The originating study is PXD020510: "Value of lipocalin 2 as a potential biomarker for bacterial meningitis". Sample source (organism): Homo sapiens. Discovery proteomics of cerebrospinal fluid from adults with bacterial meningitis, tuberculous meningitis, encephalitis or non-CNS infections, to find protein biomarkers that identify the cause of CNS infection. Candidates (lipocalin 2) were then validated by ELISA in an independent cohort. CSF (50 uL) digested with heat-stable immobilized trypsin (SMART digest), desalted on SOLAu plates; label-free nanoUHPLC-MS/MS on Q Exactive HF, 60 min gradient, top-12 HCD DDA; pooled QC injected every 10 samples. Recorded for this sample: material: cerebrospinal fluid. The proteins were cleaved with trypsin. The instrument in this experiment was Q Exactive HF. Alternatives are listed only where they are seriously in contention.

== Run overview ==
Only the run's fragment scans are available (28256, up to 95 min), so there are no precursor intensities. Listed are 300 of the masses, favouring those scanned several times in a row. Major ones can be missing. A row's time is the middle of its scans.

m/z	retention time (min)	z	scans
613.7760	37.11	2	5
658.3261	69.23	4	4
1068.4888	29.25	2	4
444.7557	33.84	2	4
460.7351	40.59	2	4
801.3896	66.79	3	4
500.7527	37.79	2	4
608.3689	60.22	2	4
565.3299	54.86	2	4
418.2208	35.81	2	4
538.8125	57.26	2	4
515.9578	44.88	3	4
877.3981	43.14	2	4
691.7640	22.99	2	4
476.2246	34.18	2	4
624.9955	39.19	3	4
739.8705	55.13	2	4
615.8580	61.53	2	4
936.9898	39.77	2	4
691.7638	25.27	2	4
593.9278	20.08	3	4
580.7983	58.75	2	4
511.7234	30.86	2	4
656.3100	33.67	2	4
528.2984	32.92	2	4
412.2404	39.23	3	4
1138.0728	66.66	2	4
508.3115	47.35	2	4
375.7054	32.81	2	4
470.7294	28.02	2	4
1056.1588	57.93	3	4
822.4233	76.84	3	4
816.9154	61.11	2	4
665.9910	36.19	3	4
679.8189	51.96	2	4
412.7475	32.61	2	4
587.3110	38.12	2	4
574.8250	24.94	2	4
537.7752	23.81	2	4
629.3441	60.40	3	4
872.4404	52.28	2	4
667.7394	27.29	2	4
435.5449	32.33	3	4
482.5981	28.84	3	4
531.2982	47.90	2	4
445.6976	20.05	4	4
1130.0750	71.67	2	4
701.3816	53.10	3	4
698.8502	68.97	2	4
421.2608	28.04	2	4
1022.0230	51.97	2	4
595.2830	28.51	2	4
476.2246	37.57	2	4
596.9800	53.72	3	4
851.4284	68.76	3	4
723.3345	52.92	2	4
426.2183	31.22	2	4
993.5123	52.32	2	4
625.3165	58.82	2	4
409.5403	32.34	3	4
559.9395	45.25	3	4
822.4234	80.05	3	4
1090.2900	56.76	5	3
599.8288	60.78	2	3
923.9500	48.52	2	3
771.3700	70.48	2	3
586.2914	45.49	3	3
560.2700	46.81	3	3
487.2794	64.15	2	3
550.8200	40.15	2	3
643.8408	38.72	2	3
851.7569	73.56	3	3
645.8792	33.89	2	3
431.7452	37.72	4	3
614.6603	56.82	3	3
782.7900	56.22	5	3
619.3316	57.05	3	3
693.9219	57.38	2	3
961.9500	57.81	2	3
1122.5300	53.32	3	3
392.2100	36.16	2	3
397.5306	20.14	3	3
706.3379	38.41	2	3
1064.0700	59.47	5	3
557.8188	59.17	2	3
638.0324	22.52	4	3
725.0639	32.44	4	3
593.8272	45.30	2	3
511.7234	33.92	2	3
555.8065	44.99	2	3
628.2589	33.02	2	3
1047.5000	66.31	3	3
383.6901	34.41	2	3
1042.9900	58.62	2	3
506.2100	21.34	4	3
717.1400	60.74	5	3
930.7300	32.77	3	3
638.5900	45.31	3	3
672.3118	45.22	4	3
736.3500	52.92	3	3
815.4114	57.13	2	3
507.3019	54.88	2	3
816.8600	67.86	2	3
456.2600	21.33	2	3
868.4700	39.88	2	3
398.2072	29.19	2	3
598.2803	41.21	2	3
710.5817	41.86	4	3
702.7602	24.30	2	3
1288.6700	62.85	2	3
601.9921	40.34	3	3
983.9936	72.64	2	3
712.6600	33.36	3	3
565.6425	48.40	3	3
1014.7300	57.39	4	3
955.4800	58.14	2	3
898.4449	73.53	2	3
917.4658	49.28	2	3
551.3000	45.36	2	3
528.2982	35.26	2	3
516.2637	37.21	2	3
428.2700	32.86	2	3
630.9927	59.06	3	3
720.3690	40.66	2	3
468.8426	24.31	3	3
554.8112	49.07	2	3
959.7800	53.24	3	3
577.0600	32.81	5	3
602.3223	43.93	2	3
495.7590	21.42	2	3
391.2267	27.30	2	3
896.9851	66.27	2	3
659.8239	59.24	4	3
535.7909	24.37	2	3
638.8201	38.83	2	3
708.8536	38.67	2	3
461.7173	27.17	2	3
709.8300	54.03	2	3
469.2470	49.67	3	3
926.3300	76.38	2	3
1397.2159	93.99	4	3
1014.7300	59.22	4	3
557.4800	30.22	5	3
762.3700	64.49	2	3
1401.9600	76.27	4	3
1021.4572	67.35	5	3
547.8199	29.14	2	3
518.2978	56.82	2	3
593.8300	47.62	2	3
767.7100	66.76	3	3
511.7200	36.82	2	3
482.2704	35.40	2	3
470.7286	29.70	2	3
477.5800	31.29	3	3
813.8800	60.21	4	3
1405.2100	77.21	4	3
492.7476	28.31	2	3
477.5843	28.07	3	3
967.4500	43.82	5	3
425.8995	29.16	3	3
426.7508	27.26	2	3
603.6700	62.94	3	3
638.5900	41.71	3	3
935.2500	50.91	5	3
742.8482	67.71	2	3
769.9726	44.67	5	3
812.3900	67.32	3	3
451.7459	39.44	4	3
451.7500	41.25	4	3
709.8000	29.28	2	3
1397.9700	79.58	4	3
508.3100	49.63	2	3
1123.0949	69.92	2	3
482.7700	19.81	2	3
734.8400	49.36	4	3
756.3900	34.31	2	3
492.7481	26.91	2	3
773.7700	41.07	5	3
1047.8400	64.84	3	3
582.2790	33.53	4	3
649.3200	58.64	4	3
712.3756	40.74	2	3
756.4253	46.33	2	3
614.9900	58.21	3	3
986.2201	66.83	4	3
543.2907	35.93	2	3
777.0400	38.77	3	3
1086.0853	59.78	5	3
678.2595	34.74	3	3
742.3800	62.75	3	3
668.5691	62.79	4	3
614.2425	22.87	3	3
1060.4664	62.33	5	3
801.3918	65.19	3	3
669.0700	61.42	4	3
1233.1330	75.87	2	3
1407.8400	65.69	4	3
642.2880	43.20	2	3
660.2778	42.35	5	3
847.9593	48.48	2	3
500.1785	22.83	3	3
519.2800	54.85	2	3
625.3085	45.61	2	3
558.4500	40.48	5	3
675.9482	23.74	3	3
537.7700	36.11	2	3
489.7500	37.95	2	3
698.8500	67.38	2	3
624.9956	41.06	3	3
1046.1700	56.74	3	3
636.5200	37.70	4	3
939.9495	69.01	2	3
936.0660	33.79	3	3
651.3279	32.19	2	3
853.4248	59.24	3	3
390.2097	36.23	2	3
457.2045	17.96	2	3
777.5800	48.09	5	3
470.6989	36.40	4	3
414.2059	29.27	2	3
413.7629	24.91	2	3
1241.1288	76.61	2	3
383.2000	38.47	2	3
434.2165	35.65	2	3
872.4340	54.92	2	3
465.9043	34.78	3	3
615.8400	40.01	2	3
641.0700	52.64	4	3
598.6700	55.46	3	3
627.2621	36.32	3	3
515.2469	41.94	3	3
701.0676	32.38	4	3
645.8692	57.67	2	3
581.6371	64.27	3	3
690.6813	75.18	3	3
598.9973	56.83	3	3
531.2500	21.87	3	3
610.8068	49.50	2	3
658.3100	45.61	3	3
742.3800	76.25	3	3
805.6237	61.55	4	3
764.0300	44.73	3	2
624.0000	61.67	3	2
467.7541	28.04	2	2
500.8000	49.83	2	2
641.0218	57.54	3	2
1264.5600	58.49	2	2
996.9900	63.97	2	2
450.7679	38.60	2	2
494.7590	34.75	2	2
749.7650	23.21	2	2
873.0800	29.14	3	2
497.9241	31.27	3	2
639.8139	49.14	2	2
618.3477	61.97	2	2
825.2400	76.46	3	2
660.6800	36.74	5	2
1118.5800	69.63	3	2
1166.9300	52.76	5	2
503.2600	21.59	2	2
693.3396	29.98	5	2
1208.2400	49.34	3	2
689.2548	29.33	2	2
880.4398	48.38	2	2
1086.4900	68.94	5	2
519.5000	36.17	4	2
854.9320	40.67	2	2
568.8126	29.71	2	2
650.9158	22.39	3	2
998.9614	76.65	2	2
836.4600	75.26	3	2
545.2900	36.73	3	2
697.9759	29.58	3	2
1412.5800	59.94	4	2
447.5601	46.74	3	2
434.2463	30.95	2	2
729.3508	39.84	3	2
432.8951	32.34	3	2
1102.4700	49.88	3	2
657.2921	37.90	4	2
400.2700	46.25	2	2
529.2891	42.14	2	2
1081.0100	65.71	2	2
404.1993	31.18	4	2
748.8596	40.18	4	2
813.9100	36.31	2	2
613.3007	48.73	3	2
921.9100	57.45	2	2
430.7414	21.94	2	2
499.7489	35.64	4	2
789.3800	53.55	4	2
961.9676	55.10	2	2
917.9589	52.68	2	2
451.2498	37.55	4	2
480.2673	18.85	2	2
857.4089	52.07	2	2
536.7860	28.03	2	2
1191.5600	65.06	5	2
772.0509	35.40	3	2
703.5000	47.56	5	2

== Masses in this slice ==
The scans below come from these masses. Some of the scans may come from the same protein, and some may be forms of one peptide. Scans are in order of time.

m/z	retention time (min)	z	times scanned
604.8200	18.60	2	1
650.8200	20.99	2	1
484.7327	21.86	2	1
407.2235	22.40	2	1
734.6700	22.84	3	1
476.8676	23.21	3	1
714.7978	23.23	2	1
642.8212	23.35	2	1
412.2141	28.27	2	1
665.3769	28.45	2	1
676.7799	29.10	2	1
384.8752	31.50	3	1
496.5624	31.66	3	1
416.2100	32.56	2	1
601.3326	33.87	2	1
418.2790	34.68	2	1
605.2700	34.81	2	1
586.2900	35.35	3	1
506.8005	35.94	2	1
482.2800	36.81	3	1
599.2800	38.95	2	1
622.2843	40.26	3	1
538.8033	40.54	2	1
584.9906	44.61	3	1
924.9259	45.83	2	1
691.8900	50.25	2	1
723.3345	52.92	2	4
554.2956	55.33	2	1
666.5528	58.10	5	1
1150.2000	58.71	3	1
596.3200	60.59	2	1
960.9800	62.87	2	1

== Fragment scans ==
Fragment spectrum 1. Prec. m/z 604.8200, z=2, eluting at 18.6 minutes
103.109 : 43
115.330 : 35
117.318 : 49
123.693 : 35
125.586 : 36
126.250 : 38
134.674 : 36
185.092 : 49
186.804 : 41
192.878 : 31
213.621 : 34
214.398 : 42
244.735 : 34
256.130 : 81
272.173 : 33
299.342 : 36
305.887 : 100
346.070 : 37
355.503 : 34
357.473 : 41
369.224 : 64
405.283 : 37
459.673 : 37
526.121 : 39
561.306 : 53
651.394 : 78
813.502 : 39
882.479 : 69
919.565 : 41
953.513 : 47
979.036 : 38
Interpretation: SPAAGSSPGKPPR, 99%
Source protein: Cystatin-C (CST3, P01034)
Marked peaks: b3 (256.130), y6 (651.394), y9 (882.479), y3 (369.224), y12^2 (561.306), b2 (185.092), y10 (953.513), y2 (272.173)

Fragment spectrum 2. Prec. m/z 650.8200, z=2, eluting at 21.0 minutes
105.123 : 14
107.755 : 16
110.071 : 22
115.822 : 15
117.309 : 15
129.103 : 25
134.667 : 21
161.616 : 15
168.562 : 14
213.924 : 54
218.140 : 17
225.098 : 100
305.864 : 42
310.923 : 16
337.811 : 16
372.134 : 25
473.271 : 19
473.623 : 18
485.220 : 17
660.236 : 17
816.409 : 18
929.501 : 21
Interpretation: SHM(ox)LGATNPTQK, 85%; or another sequence or form, 15%
Source protein: Complement C2 (C2, P06681)
Marked peaks: b2 (225.098), y1-18 (129.103), b3 (372.134), imm(H) (110.071), y9 (929.501), y4 (473.271), y8 (816.409), b4 (485.220)

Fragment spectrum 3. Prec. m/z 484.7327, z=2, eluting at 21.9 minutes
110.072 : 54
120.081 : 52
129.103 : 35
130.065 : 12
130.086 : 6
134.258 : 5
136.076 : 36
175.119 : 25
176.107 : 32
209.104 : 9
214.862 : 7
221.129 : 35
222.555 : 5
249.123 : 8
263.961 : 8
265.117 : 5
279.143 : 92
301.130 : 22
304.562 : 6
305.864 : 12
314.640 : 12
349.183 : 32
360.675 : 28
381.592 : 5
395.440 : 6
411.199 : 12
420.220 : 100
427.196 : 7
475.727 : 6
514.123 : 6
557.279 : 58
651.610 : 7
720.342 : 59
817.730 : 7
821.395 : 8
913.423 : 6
Interpretation: FTYHASSR, 99%
Source protein: Complement C1q subcomponent subunit B (C1QB, P02746)
Marked peaks: y4 (420.220), y5^2 (279.143), y6 (720.342), y5 (557.279), imm(H) (110.072), imm(F) (120.081), imm(Y) (136.076), a2 (221.129), y3 (349.183), y6^2 (360.675), y1 (175.119), int. YH (301.130), y7^2 (411.199), int. HA (209.104), b2 (249.123), y7 (821.395), precursor-18^2 (475.727), int. TY (265.117)

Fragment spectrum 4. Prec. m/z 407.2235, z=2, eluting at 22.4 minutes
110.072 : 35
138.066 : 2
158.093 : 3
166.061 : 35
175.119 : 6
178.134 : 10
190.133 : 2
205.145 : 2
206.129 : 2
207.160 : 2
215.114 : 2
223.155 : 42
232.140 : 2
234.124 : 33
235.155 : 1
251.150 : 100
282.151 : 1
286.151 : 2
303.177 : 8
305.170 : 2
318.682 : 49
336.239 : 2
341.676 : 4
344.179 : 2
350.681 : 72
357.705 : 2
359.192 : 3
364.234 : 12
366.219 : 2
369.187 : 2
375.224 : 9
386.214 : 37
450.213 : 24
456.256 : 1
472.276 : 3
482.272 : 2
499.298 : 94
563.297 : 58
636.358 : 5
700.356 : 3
Interpretation: LHIM(ox)AGR, 99%
Source protein: Hemopexin (HPX, P02790) (or a close relative)
Marked peaks: b2 (251.150), y5-64 (499.298), y6^2 (350.681), y5 (563.297), y6-64^2 (318.682), a2 (223.155), y4-64 (386.214), imm(H) (110.072), y4 (450.213), b3 (364.234), precursor-64^2 (375.224), y3 (303.177), y1 (175.119), y6-64 (636.358), y6 (700.356), y1-17 (158.093), a3 (336.239), y3-17 (286.151), y2 (232.140), y2-17 (215.114), y5^2 (282.151)

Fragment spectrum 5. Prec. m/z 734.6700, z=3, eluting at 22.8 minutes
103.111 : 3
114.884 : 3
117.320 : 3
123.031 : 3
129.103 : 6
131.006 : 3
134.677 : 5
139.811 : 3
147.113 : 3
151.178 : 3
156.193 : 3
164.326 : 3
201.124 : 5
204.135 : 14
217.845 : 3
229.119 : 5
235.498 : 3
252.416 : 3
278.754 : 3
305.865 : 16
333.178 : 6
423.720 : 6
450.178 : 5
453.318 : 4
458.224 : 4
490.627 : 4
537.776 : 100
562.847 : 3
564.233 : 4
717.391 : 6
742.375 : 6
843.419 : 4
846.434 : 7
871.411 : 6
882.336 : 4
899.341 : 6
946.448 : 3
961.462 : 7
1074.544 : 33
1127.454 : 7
Interpretation: unassigned

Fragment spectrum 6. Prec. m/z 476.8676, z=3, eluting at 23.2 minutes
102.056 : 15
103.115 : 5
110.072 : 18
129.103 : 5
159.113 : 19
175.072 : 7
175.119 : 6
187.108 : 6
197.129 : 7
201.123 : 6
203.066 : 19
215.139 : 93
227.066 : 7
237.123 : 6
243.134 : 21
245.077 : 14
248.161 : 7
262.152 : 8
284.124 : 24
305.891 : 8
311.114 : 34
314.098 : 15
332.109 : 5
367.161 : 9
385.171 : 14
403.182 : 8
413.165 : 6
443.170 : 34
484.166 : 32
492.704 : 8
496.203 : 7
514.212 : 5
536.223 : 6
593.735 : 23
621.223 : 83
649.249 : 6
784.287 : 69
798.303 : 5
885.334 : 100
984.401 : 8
Interpretation: LEDSVTYHC[+119.0041]SR, 40%; or another sequence or form, 60%
Source protein: Complement factor B (CFB, P00751), if the peptide is right
Marked peaks: y6 (885.334), a2 (215.139), y4 (621.223), y5 (784.287), y6^2 (443.170), y4^2 (311.114), y3 (484.166), y9^2 (593.735), b2 (243.134), int. SV-28 (159.113), int. DS (203.066), imm(H) (110.072), int. EDS-18 (314.098), imm(E) (102.056), int. ED (245.077), y7 (984.401), y7^2 (492.704), int. DSVT (403.182), y2 (262.152), int. DS-28 (175.072), int. ED-18 (227.066), y8^2 (536.223), y1 (175.119), int. VT (201.123), int. SV (187.108), y10-18^2 (649.249), int. EDS (332.109)

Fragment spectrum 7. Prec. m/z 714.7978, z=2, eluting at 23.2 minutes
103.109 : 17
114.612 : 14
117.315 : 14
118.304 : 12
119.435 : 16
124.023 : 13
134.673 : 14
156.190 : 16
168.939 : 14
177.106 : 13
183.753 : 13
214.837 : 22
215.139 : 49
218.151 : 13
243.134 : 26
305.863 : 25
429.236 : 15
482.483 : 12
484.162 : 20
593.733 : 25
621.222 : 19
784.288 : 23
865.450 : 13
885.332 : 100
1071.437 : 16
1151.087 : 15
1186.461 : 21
Interpretation: LEDSVTYHC[+119.0041]SR, 40%; or another sequence or form, 60%
Source protein: Complement factor B (CFB, P00751), if the peptide is right
Marked peaks: y6 (885.332), a2 (215.139), b2 (243.134), y9^2 (593.733), y5 (784.288), y9 (1186.461), y3 (484.162), y4 (621.222), y8 (1071.437)

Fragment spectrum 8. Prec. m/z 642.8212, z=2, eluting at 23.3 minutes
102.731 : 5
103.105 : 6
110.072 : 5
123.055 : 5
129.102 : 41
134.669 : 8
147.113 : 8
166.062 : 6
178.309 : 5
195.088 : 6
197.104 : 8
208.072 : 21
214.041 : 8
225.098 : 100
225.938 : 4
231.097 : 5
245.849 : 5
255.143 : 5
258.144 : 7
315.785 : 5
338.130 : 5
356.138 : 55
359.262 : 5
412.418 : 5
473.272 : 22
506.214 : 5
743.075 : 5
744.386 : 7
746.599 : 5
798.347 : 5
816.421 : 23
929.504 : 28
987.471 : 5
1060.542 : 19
Against scan 2, the neutral mass is about 16.00 Da lighter. Recurring here: that scan's b2, y4, y8 and y9. Moved by the same mass: scan 2's b3 to 356.138.
Interpretation: SHMLGATNPTQK, 90%
Source protein: Complement C2 (C2, P06681)
Marked peaks: b2 (225.098), b3 (356.138), y1-18 (129.102), y9 (929.504), y8 (816.421), y4 (473.272), y10 (1060.542), a2 (197.104), y1 (147.113), y2-17 (258.144), b3-18 (338.130), imm(H) (110.072)

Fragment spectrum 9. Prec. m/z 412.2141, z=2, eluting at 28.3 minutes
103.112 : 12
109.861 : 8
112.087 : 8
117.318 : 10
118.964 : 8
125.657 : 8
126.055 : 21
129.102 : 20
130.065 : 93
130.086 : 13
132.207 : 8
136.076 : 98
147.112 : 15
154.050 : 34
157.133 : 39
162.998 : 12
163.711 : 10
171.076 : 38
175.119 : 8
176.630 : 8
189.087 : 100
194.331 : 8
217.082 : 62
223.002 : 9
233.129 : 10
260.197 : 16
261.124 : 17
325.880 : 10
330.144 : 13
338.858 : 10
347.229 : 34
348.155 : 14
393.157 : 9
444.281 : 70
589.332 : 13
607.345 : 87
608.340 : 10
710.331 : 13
Interpretation: SEYPSIK, 98%
Source protein: NPC intracellular cholesterol transporter 2 (NPC2, P61916)
Marked peaks: a2 (189.087), imm(Y) (136.076), y5 (607.345), y4 (444.281), b2 (217.082), y3 (347.229), y1-18 (129.102), int. YP (261.124), y2 (260.197), y1 (147.112), int. YPS (348.155), int. YPS-18 (330.144), y5-18 (589.332), y1-17 (130.086), int. YP-28 (233.129)

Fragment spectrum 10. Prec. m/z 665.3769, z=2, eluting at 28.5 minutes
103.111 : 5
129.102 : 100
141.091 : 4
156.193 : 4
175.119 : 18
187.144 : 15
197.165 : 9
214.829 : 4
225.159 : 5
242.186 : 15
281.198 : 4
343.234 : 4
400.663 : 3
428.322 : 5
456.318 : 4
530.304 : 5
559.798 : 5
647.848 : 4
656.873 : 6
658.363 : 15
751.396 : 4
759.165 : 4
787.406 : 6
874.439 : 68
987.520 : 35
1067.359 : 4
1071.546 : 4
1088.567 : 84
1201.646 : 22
Interpretation: KLTISEQNIQR, 99%
Source protein: Apolipoprotein B-100 (APOB, P04114)
Marked peaks: y9 (1088.567), y7 (874.439), y8 (987.520), y10 (1201.646), y1 (175.119), b2 (242.186), y5 (658.363), y6 (787.406), y4 (530.304), b2-17 (225.159), a4 (428.322), y9-17 (1071.546), b3 (343.234), b4 (456.318)

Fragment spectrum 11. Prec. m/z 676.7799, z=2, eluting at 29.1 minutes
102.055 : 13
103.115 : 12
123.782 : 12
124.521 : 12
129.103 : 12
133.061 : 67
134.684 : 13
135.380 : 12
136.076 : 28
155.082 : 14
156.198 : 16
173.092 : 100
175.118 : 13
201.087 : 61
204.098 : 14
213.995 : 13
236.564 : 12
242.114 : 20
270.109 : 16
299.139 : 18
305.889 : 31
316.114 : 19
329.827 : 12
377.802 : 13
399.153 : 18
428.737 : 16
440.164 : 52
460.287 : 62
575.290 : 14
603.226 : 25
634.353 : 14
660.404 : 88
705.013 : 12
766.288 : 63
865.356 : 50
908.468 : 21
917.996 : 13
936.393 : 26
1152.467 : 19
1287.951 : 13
Interpretation: AEDTAVYYC[+119.0041]AK, 40%; or another sequence or form, 60%
Source protein: Immunoglobulin heavy variable 3-23 (IGHV3-23, P01764) (or a close relative), if the peptide is right
Marked peaks: a2 (173.092), y5 (766.288), b2 (201.087), y3 (440.164), y6 (865.356), imm(Y) (136.076), y7 (936.393), y4 (603.226), b3 (316.114), y9 (1152.467), b4-18 (399.153), imm(E) (102.055), y1-18 (129.103)

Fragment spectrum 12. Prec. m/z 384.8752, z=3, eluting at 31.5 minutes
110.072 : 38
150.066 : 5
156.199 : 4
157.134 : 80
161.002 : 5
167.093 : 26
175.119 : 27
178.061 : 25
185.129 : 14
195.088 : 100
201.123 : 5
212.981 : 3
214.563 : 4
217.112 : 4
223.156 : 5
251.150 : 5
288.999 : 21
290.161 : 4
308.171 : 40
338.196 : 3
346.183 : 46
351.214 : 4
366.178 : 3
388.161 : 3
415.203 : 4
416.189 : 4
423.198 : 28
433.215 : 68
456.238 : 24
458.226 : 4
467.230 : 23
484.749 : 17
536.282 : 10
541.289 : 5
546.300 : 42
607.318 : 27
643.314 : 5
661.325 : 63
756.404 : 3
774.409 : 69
Interpretation: ALGHLDLSGNR, 99%
Source protein: Leucine-rich alpha-2-glycoprotein (LRG1, P02750)
Marked peaks: int. GH (195.088), a2 (157.134), y7 (774.409), y4 (433.215), y6 (661.325), y3 (346.183), y5 (546.300), int. LGH (308.171), imm(H) (110.072), int. GHLD (423.198), y1 (175.119), b6 (607.318), int. GH-28 (167.093), y8^2 (456.238), y9^2 (484.749), b2 (185.129), int. HL (251.150), y6-18 (643.314), int. HL-28 (223.156), int. LS (201.123), y10^2 (541.289), y4^2 (217.112), y4-17 (416.189), y4-18 (415.203), int. HLD (366.178), y7-18 (756.404)

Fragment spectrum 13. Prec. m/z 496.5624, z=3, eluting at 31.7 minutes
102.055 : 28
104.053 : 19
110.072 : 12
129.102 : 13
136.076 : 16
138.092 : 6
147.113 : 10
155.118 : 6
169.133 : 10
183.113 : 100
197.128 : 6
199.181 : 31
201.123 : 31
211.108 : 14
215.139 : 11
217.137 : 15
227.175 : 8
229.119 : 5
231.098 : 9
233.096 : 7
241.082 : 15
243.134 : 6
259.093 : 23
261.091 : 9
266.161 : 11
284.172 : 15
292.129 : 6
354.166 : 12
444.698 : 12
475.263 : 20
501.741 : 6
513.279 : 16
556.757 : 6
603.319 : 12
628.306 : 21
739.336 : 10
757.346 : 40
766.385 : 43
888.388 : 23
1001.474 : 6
Interpretation: EVEELMEDTQHK, 99%
Source protein: Dickkopf-related protein 3 (DKK3, Q9UBP4)
Marked peaks: y6 (757.346), a2 (201.123), a1 (102.055), int. EE (259.093), y7 (888.388), y5 (628.306), imm(M) (104.053), y4 (513.279), int. EE-18 (241.082), y2 (284.172), b2-18 (211.108), y1-18 (129.102), y7^2 (444.698), imm(H) (110.072), y2-18 (266.161), int. EL-28 (215.139), y6-18 (739.336), y1 (147.113), int. ME (261.091), int. EE-28 (231.098), int. ME-28 (233.096), y8 (1001.474), y9-18^2 (556.757), int. EL (243.134), b2 (229.119)

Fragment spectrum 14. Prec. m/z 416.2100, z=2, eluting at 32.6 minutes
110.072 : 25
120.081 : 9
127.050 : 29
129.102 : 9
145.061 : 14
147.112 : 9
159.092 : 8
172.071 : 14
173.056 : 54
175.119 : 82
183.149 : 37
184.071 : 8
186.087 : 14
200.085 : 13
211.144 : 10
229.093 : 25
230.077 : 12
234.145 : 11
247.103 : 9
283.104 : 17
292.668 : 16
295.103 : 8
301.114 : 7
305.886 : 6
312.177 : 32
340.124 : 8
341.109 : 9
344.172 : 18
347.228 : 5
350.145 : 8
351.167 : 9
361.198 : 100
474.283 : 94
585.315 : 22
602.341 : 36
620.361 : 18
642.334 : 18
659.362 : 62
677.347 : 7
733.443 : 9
Interpretation: GN(deam)GQIWR, 95%
Source protein: Scavenger receptor cysteine-rich type 1 protein M130 (CD163, Q86VB7)
Marked peaks: y2 (361.198), y3 (474.283), y1 (175.119), y5 (659.362), b2 (173.056), y4 (602.341), y4-17 (585.315), y5-17 (642.334), y2-17 (344.172), int. GQ (186.087), a2 (145.061), b3 (230.077), b4-17 (341.109), imm(W) (159.092), b4-18 (340.124), int. N(deam)GQ (301.114)

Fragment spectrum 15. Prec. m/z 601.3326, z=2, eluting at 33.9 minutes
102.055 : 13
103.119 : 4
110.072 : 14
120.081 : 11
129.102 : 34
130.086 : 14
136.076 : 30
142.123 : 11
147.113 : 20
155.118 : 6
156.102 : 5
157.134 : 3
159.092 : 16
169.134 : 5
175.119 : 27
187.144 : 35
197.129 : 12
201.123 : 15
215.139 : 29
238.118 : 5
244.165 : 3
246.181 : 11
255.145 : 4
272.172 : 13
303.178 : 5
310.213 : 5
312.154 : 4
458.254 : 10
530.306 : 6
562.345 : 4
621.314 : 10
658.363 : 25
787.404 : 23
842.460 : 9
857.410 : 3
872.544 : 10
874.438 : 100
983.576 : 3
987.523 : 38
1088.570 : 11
Against scan 10, this peptide measures about 128.09 Da lighter. Recurring here: scan 10's y1, y4, y5, y6, y7, y8 and y9. Moved by the same mass: that scan's b3 to 215.139 (b2 here).
Interpretation: LTISEQNIQR, 99%
Source protein: Apolipoprotein B-100 (APOB, P04114)
Marked peaks: y7 (874.438), y8 (987.523), a2 (187.144), b2 (215.139), y1 (175.119), y5 (658.363), y6 (787.404), int. IS (201.123), imm(E) (102.055), b2-18 (197.129), y9 (1088.570), y4 (530.306), b3-18 (310.213), y2 (303.178), y7-17 (857.410)

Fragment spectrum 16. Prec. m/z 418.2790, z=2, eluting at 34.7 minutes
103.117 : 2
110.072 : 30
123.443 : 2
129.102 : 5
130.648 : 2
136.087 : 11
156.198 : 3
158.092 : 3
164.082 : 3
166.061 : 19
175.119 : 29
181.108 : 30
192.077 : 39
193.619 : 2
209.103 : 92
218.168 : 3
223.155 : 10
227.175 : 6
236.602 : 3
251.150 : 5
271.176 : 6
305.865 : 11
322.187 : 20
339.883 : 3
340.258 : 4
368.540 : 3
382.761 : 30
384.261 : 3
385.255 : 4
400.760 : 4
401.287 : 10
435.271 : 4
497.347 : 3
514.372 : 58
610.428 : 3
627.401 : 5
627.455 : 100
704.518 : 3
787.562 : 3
Interpretation: AHLLILR, 99%
Source protein: Alpha-1-acid glycoprotein 1 (ORM1, P02763)
Marked peaks: y5 (627.455), b2 (209.103), y4 (514.372), y6^2 (382.761), a2 (181.108), imm(H) (110.072), y1 (175.119), b3 (322.187), int. HL-28 (223.155), y3 (401.287), int. LL (227.175), y2-17 (271.176), int. HL (251.150), b4 (435.271), int. LLI (340.258), y3-17 (384.261), y5-17 (610.428), y4-17 (497.347), y1-17 (158.092)

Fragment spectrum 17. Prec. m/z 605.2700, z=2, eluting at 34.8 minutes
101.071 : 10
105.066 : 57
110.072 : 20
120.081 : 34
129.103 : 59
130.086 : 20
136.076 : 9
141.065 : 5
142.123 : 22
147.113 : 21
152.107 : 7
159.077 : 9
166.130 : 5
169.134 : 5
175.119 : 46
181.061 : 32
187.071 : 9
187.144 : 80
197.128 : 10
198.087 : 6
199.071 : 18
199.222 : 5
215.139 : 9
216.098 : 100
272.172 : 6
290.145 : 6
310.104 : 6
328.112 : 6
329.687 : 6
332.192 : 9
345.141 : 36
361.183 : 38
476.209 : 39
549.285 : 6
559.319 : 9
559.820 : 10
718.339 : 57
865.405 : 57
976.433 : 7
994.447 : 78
Interpretation: SQEFLEDADR, 90%
Source protein: Vascular cell adhesion protein 1 (VCAM1, P19320)
Marked peaks: b2 (216.098), y8 (994.447), y7 (865.405), y6 (718.339), y1 (175.119), y4 (476.209), y3 (361.183), b3 (345.141), imm(F) (120.081), b2-17 (199.071), imm(Q) (101.071), int. DA (187.071), int. DA-28 (159.077), y8-18 (976.433), y2 (290.145), b2-18 (198.087), b3-17 (328.112)

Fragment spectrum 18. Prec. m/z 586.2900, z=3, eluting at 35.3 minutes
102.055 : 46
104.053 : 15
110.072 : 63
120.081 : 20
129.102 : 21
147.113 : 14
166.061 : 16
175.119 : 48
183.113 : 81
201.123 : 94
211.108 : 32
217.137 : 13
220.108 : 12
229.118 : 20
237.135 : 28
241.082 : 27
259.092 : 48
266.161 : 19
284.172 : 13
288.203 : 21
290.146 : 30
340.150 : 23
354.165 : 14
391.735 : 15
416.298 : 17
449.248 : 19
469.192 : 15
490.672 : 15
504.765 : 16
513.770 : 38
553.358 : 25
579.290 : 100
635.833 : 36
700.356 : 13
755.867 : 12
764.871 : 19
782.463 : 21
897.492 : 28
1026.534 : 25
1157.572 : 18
Relative to scan 13, the neutral mass is about 269.18 Da heavier. Shared peaks include that scan's b2. Shifted by that mass: that scan's y1 to 416.298 (y3 here), y2 to 553.358 (y4 here), y4 to 782.463 (y6 here), y5 to 897.492 (y7 here), y6 to 1026.534 (y8 here).
Interpretation: EVEELMEDTQHKLR, 99%
Source protein: Dickkopf-related protein 3 (DKK3, Q9UBP4)
Marked peaks: y9^2 (579.290), a2 (201.123), imm(H) (110.072), int. EE (259.092), y1 (175.119), a1 (102.055), y8^2 (513.770), y10^2 (635.833), b2-18 (211.108), y7 (897.492), int. EE-18 (241.082), y8 (1026.534), y4 (553.358), b3-18 (340.150), y6 (782.463), y2 (288.203), b2 (229.118), int. HK (266.161), y12^2 (764.871), y7^2 (449.248), y9 (1157.572), y3 (416.298), y8-18^2 (504.765), y6^2 (391.735), imm(M) (104.053), b4-18 (469.192), y11^2 (700.356), y12-18^2 (755.867)

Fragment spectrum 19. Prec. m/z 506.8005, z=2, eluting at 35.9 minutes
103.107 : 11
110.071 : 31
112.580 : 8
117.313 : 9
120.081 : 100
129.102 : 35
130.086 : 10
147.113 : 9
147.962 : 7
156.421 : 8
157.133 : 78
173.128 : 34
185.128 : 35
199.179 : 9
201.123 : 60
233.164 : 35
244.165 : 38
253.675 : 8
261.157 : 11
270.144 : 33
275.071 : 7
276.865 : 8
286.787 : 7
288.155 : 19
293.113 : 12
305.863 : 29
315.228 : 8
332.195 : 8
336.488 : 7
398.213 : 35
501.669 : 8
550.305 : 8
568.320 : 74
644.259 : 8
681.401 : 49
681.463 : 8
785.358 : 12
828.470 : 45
Interpretation: ALFLGIHGGK, 99%
Source protein: Interleukin-1 receptor antagonist protein (IL1RN, P18510)
Marked peaks: imm(F) (120.081), a2 (157.133), y6 (568.320), y7 (681.401), y8 (828.470), y4 (398.213), b2 (185.128), y1-18 (129.102), imm(H) (110.071), y3 (261.157), y1-17 (130.086), y1 (147.113), b3 (332.195)

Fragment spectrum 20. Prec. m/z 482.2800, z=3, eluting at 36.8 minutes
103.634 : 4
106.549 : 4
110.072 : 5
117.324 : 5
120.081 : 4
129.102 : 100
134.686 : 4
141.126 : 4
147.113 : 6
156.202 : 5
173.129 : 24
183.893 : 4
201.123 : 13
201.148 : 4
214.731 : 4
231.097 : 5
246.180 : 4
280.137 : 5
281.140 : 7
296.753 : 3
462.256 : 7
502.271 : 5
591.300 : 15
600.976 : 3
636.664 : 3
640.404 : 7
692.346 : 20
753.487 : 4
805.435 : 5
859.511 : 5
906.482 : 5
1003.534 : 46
Interpretation: LSLKPTLTEESVK, 99%
Source protein: Cadherin-2 (CDH2, P19022)
Marked peaks: y1-18 (129.102), y9 (1003.534), a2 (173.129), y6 (692.346), y5 (591.300), b2 (201.123), y4 (462.256), b6 (640.404), y1 (147.113), y8 (906.482), y7 (805.435), y9^2 (502.271), int. TE (231.097), b7 (753.487), y2 (246.180)

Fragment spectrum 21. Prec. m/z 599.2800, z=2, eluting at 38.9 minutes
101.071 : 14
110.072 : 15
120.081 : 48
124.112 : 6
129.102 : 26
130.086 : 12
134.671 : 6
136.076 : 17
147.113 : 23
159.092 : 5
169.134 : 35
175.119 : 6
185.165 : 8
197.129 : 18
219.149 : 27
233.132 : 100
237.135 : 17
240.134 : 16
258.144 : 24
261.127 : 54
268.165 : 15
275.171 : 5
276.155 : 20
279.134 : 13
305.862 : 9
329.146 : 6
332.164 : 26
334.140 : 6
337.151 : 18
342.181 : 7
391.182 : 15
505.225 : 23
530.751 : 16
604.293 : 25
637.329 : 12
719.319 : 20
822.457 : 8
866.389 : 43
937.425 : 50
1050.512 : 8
Interpretation: M(ox)LAFDVNDEK, 99%
Source protein: Alpha-1-acid glycoprotein 1 (ORM1, P02763)
Marked peaks: a2 (233.132), b2 (261.127), y8 (937.425), imm(F) (120.081), y7 (866.389), y1-18 (129.102), b3 (332.164), y5 (604.293), y2-18 (258.144), y4 (505.225), y1 (147.113), y2 (276.155), y6 (719.319), b2-64 (197.129), y3 (391.182), b3-64 (268.165), y1-17 (130.086), y9 (1050.512), int. DVN (329.146), int. AFD (334.140)

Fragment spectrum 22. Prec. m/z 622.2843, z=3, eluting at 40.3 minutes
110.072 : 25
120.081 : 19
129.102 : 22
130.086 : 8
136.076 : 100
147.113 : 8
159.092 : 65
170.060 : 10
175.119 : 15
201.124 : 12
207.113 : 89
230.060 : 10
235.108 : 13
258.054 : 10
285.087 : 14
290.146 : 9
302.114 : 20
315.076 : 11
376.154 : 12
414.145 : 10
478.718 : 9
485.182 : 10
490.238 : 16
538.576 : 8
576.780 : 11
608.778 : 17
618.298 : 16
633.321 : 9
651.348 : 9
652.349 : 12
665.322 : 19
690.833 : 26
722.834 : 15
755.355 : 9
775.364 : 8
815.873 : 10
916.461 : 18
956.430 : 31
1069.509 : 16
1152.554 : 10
Interpretation: AYWDIM(ox)ISNHQNSNR, 99%
Source protein: Serum amyloid A-4 protein (SAA4, P35542)
Marked peaks: imm(Y) (136.076), a2 (207.113), imm(W) (159.092), y8 (956.430), y12-64^2 (690.833), imm(H) (110.072), int. WD (302.114), y11^2 (665.322), y10^2 (608.778), y9 (1069.509), y4 (490.238), y5 (618.298), y1 (175.119), y12^2 (722.834), b2 (235.108), int. DIM(ox) (376.154), int. IS (201.124), y10-64^2 (576.780), y10-64 (1152.554), y13^2 (815.873), y6 (755.355), y11-64^2 (633.321), y8^2 (478.718)

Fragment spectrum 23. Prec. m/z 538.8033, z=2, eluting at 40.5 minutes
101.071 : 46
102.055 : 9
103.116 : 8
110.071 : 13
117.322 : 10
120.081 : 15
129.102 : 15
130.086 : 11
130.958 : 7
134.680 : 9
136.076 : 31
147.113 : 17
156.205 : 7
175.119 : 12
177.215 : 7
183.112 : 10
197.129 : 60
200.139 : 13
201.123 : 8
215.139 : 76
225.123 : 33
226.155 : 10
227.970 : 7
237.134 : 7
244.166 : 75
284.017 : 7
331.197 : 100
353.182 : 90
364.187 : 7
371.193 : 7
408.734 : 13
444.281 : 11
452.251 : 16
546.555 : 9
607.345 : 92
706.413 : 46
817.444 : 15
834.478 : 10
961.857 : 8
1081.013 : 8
Interpretation: ELQVYISPK, 99%
Source protein: Vascular cell adhesion protein 1 (VCAM1, P19320)
Marked peaks: y3 (331.197), y5 (607.345), b3-18 (353.182), a2 (215.139), y2 (244.166), y6 (706.413), imm(Q) (101.071), b2-18 (225.123), imm(Y) (136.076), y1 (147.113), b4-18 (452.251), y1-18 (129.102), y7-17 (817.444), y7-18^2 (408.734), y1-17 (130.086), y4 (444.281), int. IS-18 (183.112), y7 (834.478), y2-18 (226.155), a1 (102.055), int. IS (201.123), b3 (371.193), int. YIS (364.187)

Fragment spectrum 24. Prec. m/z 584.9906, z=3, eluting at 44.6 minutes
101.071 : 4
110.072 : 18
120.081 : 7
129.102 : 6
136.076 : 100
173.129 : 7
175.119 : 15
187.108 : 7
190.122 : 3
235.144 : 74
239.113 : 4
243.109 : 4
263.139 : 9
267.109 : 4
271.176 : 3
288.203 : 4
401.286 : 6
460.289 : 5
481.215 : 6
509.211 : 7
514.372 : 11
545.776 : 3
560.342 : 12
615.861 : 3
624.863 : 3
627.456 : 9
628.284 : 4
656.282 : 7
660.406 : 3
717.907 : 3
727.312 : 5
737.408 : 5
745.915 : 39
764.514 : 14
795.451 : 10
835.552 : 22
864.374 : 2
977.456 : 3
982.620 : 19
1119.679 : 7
Compared with scan 16, this peptide measures about 917.41 Da heavier. Recurring here: that scan's y1, y3, y4 and y5.
Interpretation: YVGGQEHFAHLLILR, 99%
Source protein: Alpha-1-acid glycoprotein 1 (ORM1, P02763)
Marked peaks: imm(Y) (136.076), a2 (235.144), y13^2 (745.915), y7 (835.552), y8 (982.620), imm(H) (110.072), y1 (175.119), y6 (764.514), y9^2 (560.342), y4 (514.372), y14^2 (795.451), b2 (263.139), y5 (627.456), y9 (1119.679), imm(F) (120.081), y3 (401.286), y13-17^2 (737.408), imm(Q) (101.071), int. EH (267.109), y2 (288.203), int. GGQ (243.109), int. EH-28 (239.113), y2-17 (271.176), y10^2 (624.863), y10-18^2 (615.861)

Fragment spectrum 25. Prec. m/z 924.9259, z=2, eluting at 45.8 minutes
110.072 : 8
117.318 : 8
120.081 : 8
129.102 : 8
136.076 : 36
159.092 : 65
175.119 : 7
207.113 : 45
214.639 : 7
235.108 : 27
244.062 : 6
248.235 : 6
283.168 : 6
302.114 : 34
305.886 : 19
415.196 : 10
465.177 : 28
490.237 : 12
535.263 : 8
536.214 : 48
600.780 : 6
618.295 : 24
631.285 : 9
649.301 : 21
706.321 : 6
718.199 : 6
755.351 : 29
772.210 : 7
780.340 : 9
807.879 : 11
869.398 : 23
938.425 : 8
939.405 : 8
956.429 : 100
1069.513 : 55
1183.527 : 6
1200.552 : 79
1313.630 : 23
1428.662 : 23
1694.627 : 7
Relative to scan 22, this peptide measures about 15.99 Da lighter. Recurring here: that scan's b2, y1, y4, y5, y6, y8 and y9. Shifted by that mass, divided by the ion's charge: scan 22's y10^2 to 600.780, y13^2 to 807.879.
Interpretation: AYWDIMISNHQNSNR, 99%
Source protein: Serum amyloid A-4 protein (SAA4, P35542)
Marked peaks: y8 (956.429), y10 (1200.552), imm(W) (159.092), y9 (1069.513), b4 (536.214), a2 (207.113), imm(Y) (136.076), int. WD (302.114), y6 (755.351), int. YWD (465.177), b2 (235.108), y5 (618.295), y7 (869.398), y11 (1313.630), y12 (1428.662), b5 (649.301), y4 (490.237), y13^2 (807.879), int. WDI (415.196), b6 (780.340), b5-18 (631.285), y8-18 (938.425), y8-17 (939.405), y9^2 (535.263), imm(H) (110.072), y1 (175.119), y10-17 (1183.527), y10^2 (600.780), y12-17^2 (706.321)

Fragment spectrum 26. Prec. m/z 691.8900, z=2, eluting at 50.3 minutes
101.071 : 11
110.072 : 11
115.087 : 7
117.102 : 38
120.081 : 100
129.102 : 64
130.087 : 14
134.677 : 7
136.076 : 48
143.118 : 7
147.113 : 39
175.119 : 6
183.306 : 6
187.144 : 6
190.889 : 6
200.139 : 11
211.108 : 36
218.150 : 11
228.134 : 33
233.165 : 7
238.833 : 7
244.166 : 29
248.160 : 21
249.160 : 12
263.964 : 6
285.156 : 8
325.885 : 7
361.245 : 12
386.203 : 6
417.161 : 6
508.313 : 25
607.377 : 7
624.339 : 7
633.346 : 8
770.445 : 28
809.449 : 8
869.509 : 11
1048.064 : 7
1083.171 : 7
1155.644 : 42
Interpretation: VQGTQVYVFLTK, 99%
Source protein: Hemopexin (HPX, P02790)
Marked peaks: imm(F) (120.081), y1-18 (129.102), imm(Y) (136.076), y10 (1155.644), y1 (147.113), b2-17 (211.108), b2 (228.134), y6 (770.445), y4 (508.313), y2 (248.160), y1-17 (130.087), y3 (361.245), y7 (869.509), a2 (200.139), imm(Q) (101.071), y11-18^2 (633.346), b3 (285.156), y5 (607.377), b4 (386.203)

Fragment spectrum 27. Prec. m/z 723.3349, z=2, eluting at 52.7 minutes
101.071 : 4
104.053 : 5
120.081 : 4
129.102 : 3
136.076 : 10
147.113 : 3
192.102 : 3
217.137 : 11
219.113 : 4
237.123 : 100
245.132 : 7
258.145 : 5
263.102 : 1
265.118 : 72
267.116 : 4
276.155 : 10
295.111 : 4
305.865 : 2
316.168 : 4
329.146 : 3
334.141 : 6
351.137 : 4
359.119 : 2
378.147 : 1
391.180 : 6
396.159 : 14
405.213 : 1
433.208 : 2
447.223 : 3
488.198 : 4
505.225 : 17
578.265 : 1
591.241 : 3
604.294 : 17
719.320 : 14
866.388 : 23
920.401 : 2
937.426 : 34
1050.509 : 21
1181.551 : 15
Compared with scan 21, this peptide measures about 248.11 Da heavier. Shared peaks include that scan's y2, y3, y4, y5, y6, y7, y8 and y9.
Interpretation: TYMLAFDVNDEK, 99%
Source protein: Alpha-1-acid glycoprotein 1 (ORM1, P02763)
Marked peaks: a2 (237.123), b2 (265.118), y8 (937.426), y7 (866.388), y9 (1050.509), y5 (604.294), y4 (505.225), y10 (1181.551), b3 (396.159), y6 (719.320), int. ML-28 (217.137), imm(Y) (136.076), y2 (276.155), int. ML (245.132), y3 (391.180), int. AFD (334.141), imm(M) (104.053), y2-18 (258.145), int. AF (219.113), imm(F) (120.081), int. YM (295.111), int. YM-28 (267.116), y4-17 (488.198), int. MLA (316.168), int. DVN (329.146), y1-18 (129.102), y1 (147.113), int. LAFD (447.223), int. NDE (359.119), int. AFDV (433.208), y8-17 (920.401), int. FD (263.102), b3-18 (378.147)

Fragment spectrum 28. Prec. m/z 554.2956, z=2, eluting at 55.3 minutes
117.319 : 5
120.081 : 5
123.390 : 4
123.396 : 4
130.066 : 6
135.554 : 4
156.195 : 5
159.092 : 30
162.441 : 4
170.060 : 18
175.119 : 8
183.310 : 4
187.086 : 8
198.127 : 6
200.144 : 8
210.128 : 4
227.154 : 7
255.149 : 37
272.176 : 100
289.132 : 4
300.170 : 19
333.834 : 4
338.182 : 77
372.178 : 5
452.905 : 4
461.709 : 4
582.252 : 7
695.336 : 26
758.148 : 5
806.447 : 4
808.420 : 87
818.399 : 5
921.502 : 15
Interpretation: WILLEDYR, 99%
Source protein: Adenosine deaminase 2 (ADA2, Q9NZK5)
Marked peaks: a2 (272.176), y6 (808.420), y2 (338.182), imm(W) (159.092), y5 (695.336), b2 (300.170), y7 (921.502), y1 (175.119), y4 (582.252)

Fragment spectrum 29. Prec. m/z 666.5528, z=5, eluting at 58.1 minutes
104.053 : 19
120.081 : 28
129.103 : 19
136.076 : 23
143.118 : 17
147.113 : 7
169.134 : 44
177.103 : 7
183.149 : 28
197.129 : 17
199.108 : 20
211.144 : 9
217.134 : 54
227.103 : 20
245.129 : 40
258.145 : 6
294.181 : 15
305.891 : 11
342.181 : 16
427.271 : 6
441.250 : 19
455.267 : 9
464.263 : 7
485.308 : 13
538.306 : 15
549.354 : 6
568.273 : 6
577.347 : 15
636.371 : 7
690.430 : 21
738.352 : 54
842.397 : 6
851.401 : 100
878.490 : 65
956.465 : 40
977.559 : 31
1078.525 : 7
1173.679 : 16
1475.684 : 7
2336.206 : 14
Interpretation: AVVHGILMGVPVPFPIPEP[+15.9949]DGCKSGINCPIQK, 35%; or another sequence or form, 65%
Source protein: NPC intracellular cholesterol transporter 2 (NPC2, P61916), if the peptide is right
Marked peaks: y16^2 (851.401), b9 (878.490), int. PF-28 (217.134), y14^2 (738.352), int. VP-28 (169.134), y18^2 (956.465), int. PF (245.129), b10 (977.559), imm(F) (120.081), int. PI-28 (183.149), b7 (690.430), int. PE-28 (199.108), int. PE (227.103), y1-18 (129.103), int. PVPF (441.250), imm(M) (104.053), a2 (143.118), int. VP (197.129), b12 (1173.679), int. PFP (342.181), b6 (577.347), int. PVP (294.181), int. PVPFP (538.306), y4 (485.308), int. PI (211.144), int. PFPI (455.267), y14 (1475.684), b5 (464.263), y20^2 (1078.525), y1 (147.113), y2-17 (258.145), a6 (549.354), y16-18^2 (842.397)

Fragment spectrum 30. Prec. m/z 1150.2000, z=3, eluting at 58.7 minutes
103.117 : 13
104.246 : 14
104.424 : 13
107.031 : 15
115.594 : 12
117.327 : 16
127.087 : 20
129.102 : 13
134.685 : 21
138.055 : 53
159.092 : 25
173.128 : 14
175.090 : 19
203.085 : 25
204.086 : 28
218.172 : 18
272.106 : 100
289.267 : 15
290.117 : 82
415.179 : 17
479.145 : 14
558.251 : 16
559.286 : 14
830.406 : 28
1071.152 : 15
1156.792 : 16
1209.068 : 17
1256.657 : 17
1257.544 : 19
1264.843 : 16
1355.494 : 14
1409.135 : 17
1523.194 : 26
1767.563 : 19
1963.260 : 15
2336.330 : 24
Interpretation: AMSIPM[+15.9949]WVDNVQCPKGPDTLWQCPSSPWEK at M+2, 30%; or AMSIPM[+15.9949]WVDN[+0.9840]VQCPKGPDTLWQCPSSPWEK at M+1, 10%; or another sequence or form, 60%
Source protein: Scavenger receptor cysteine-rich type 1 protein M130 (CD163, Q86VB7), if the peptide is right
Marked peaks, taking the likeliest candidate: b3-18 (272.106), b3 (290.117), y7 (830.406), b2 (203.085), imm(W) (159.092), a2 (175.090), y4 (559.286), y1-18 (129.102)

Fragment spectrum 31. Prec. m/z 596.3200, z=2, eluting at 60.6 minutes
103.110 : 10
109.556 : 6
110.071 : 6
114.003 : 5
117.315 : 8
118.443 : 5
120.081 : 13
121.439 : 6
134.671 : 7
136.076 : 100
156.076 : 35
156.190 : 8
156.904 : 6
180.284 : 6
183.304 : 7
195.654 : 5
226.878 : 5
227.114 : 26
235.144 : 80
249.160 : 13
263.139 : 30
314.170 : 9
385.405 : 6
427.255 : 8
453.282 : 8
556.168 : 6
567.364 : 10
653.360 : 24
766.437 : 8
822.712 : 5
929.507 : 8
Interpretation: YVYIAELLAH, 99%
Source protein: Serum paraoxonase/arylesterase 1 (PON1, P27169)
Marked peaks: imm(Y) (136.076), a2 (235.144), y1 (156.076), b2 (263.139), y2 (227.114), y6 (653.360), int. IAE (314.170), y8 (929.507), y4 (453.282), int. IAEL (427.255), y7 (766.437), imm(H) (110.071)

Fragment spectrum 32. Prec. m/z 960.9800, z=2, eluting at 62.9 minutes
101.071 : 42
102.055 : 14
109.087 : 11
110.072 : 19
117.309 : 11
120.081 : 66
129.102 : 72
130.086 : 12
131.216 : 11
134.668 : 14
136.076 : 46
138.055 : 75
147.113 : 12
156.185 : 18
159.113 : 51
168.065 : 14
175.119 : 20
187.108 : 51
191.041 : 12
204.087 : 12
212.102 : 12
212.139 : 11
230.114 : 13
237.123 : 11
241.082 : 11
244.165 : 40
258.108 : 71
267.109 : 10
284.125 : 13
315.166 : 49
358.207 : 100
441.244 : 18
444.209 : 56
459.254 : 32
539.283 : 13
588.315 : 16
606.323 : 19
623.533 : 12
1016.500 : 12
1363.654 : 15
Interpretation: SVQEIQATFFYFTPNK at M+1, 99%
Source protein: Alpha-1-acid glycoprotein 1 (ORM1, P02763) (or a close relative)
Marked peaks: y3 (358.207), y1-18 (129.102), int. QE (258.108), imm(F) (120.081), b4 (444.209), a2 (159.113), b2 (187.108), b3 (315.166), imm(Y) (136.076), imm(Q) (101.071), y4 (459.254), y5 (606.323), y4-18 (441.244), y5-18 (588.315), y11 (1363.654), imm(E) (102.055), b5-18 (539.283), int. QE-28 (230.114), y1 (147.113), y1-17 (130.086), int. PN (212.102)

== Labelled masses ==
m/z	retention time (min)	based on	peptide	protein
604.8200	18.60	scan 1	SPAAGSSPGKPPR	CST3
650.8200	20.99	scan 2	SHM(ox)LGATNPTQK	C2
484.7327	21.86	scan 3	FTYHASSR	C1QB
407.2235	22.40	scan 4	LHIM(ox)AGR	HPX (or a close relative)
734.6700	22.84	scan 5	unassigned	-
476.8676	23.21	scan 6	LEDSVTYHC[+119.0041]SR (only a guess)	CFB, if the peptide is right
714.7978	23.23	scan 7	LEDSVTYHC[+119.0041]SR (only a guess)	CFB, if the peptide is right
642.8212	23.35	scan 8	SHMLGATNPTQK	C2
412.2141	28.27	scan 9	SEYPSIK	NPC2
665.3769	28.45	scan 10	KLTISEQNIQR	APOB
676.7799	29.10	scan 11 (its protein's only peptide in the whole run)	AEDTAVYYC[+119.0041]AK (only a guess)	IGHV3-23 (or a close relative), if the peptide is right (rests on one peptide)
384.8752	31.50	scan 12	ALGHLDLSGNR	LRG1
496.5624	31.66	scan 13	EVEELMEDTQHK	DKK3
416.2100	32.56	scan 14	GN(deam)GQIWR	CD163
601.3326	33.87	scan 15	LTISEQNIQR	APOB
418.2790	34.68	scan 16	AHLLILR	ORM1
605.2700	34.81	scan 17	SQEFLEDADR	VCAM1
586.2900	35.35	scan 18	EVEELMEDTQHKLR	DKK3
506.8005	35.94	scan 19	ALFLGIHGGK	IL1RN
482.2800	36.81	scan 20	LSLKPTLTEESVK	CDH2
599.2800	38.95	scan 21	M(ox)LAFDVNDEK	ORM1
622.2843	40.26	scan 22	AYWDIM(ox)ISNHQNSNR	SAA4
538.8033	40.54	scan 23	ELQVYISPK	VCAM1
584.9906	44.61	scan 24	YVGGQEHFAHLLILR	ORM1
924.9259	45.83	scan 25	AYWDIMISNHQNSNR	SAA4
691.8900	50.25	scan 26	VQGTQVYVFLTK	HPX
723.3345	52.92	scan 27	TYMLAFDVNDEK	ORM1
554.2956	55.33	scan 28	WILLEDYR	ADA2
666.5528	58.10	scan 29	AVVHGILMGVPVPFPIPEP[+15.9949]DGCKSGINCPIQK (only a guess)	NPC2, if the peptide is right
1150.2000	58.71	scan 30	AMSIPM[+15.9949]WVDNVQCPKGPDTLWQCPSSPWEK at M+2 (only a guess)	CD163, if the peptide is right
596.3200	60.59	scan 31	YVYIAELLAH	PON1
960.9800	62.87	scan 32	SVQEIQATFFYFTPNK at M+1	ORM1 (or a close relative)

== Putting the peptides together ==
- Scans 4 and 26: 2 peptides of Hemopexin (HPX, P02790). These scans cover residues 321-332 and 372-378 of its 462 residues. 1 of the peptides could also come from a close relative.
- Scans 10 and 15: 2 peptides of Apolipoprotein B-100 (APOB, P04114). These scans cover residues 334-344 of its 4563 residues.
- Scans 13 and 18: 2 peptides of Dickkopf-related protein 3 (DKK3, Q9UBP4). These scans cover residues 53-66 of its 350 residues.
- Scans 16, 21, 24, 27 and 32: 5 peptides of Alpha-1-acid glycoprotein 1 (ORM1, P02763). These scans cover residues 58-73, 109-123 and 127-138 of its 201 residues. 1 of the peptides could also come from a close relative.
- Scans 17 and 23: 2 peptides of Vascular cell adhesion protein 1 (VCAM1, P19320). These scans cover residues 161-170 and 216-224 of its 739 residues.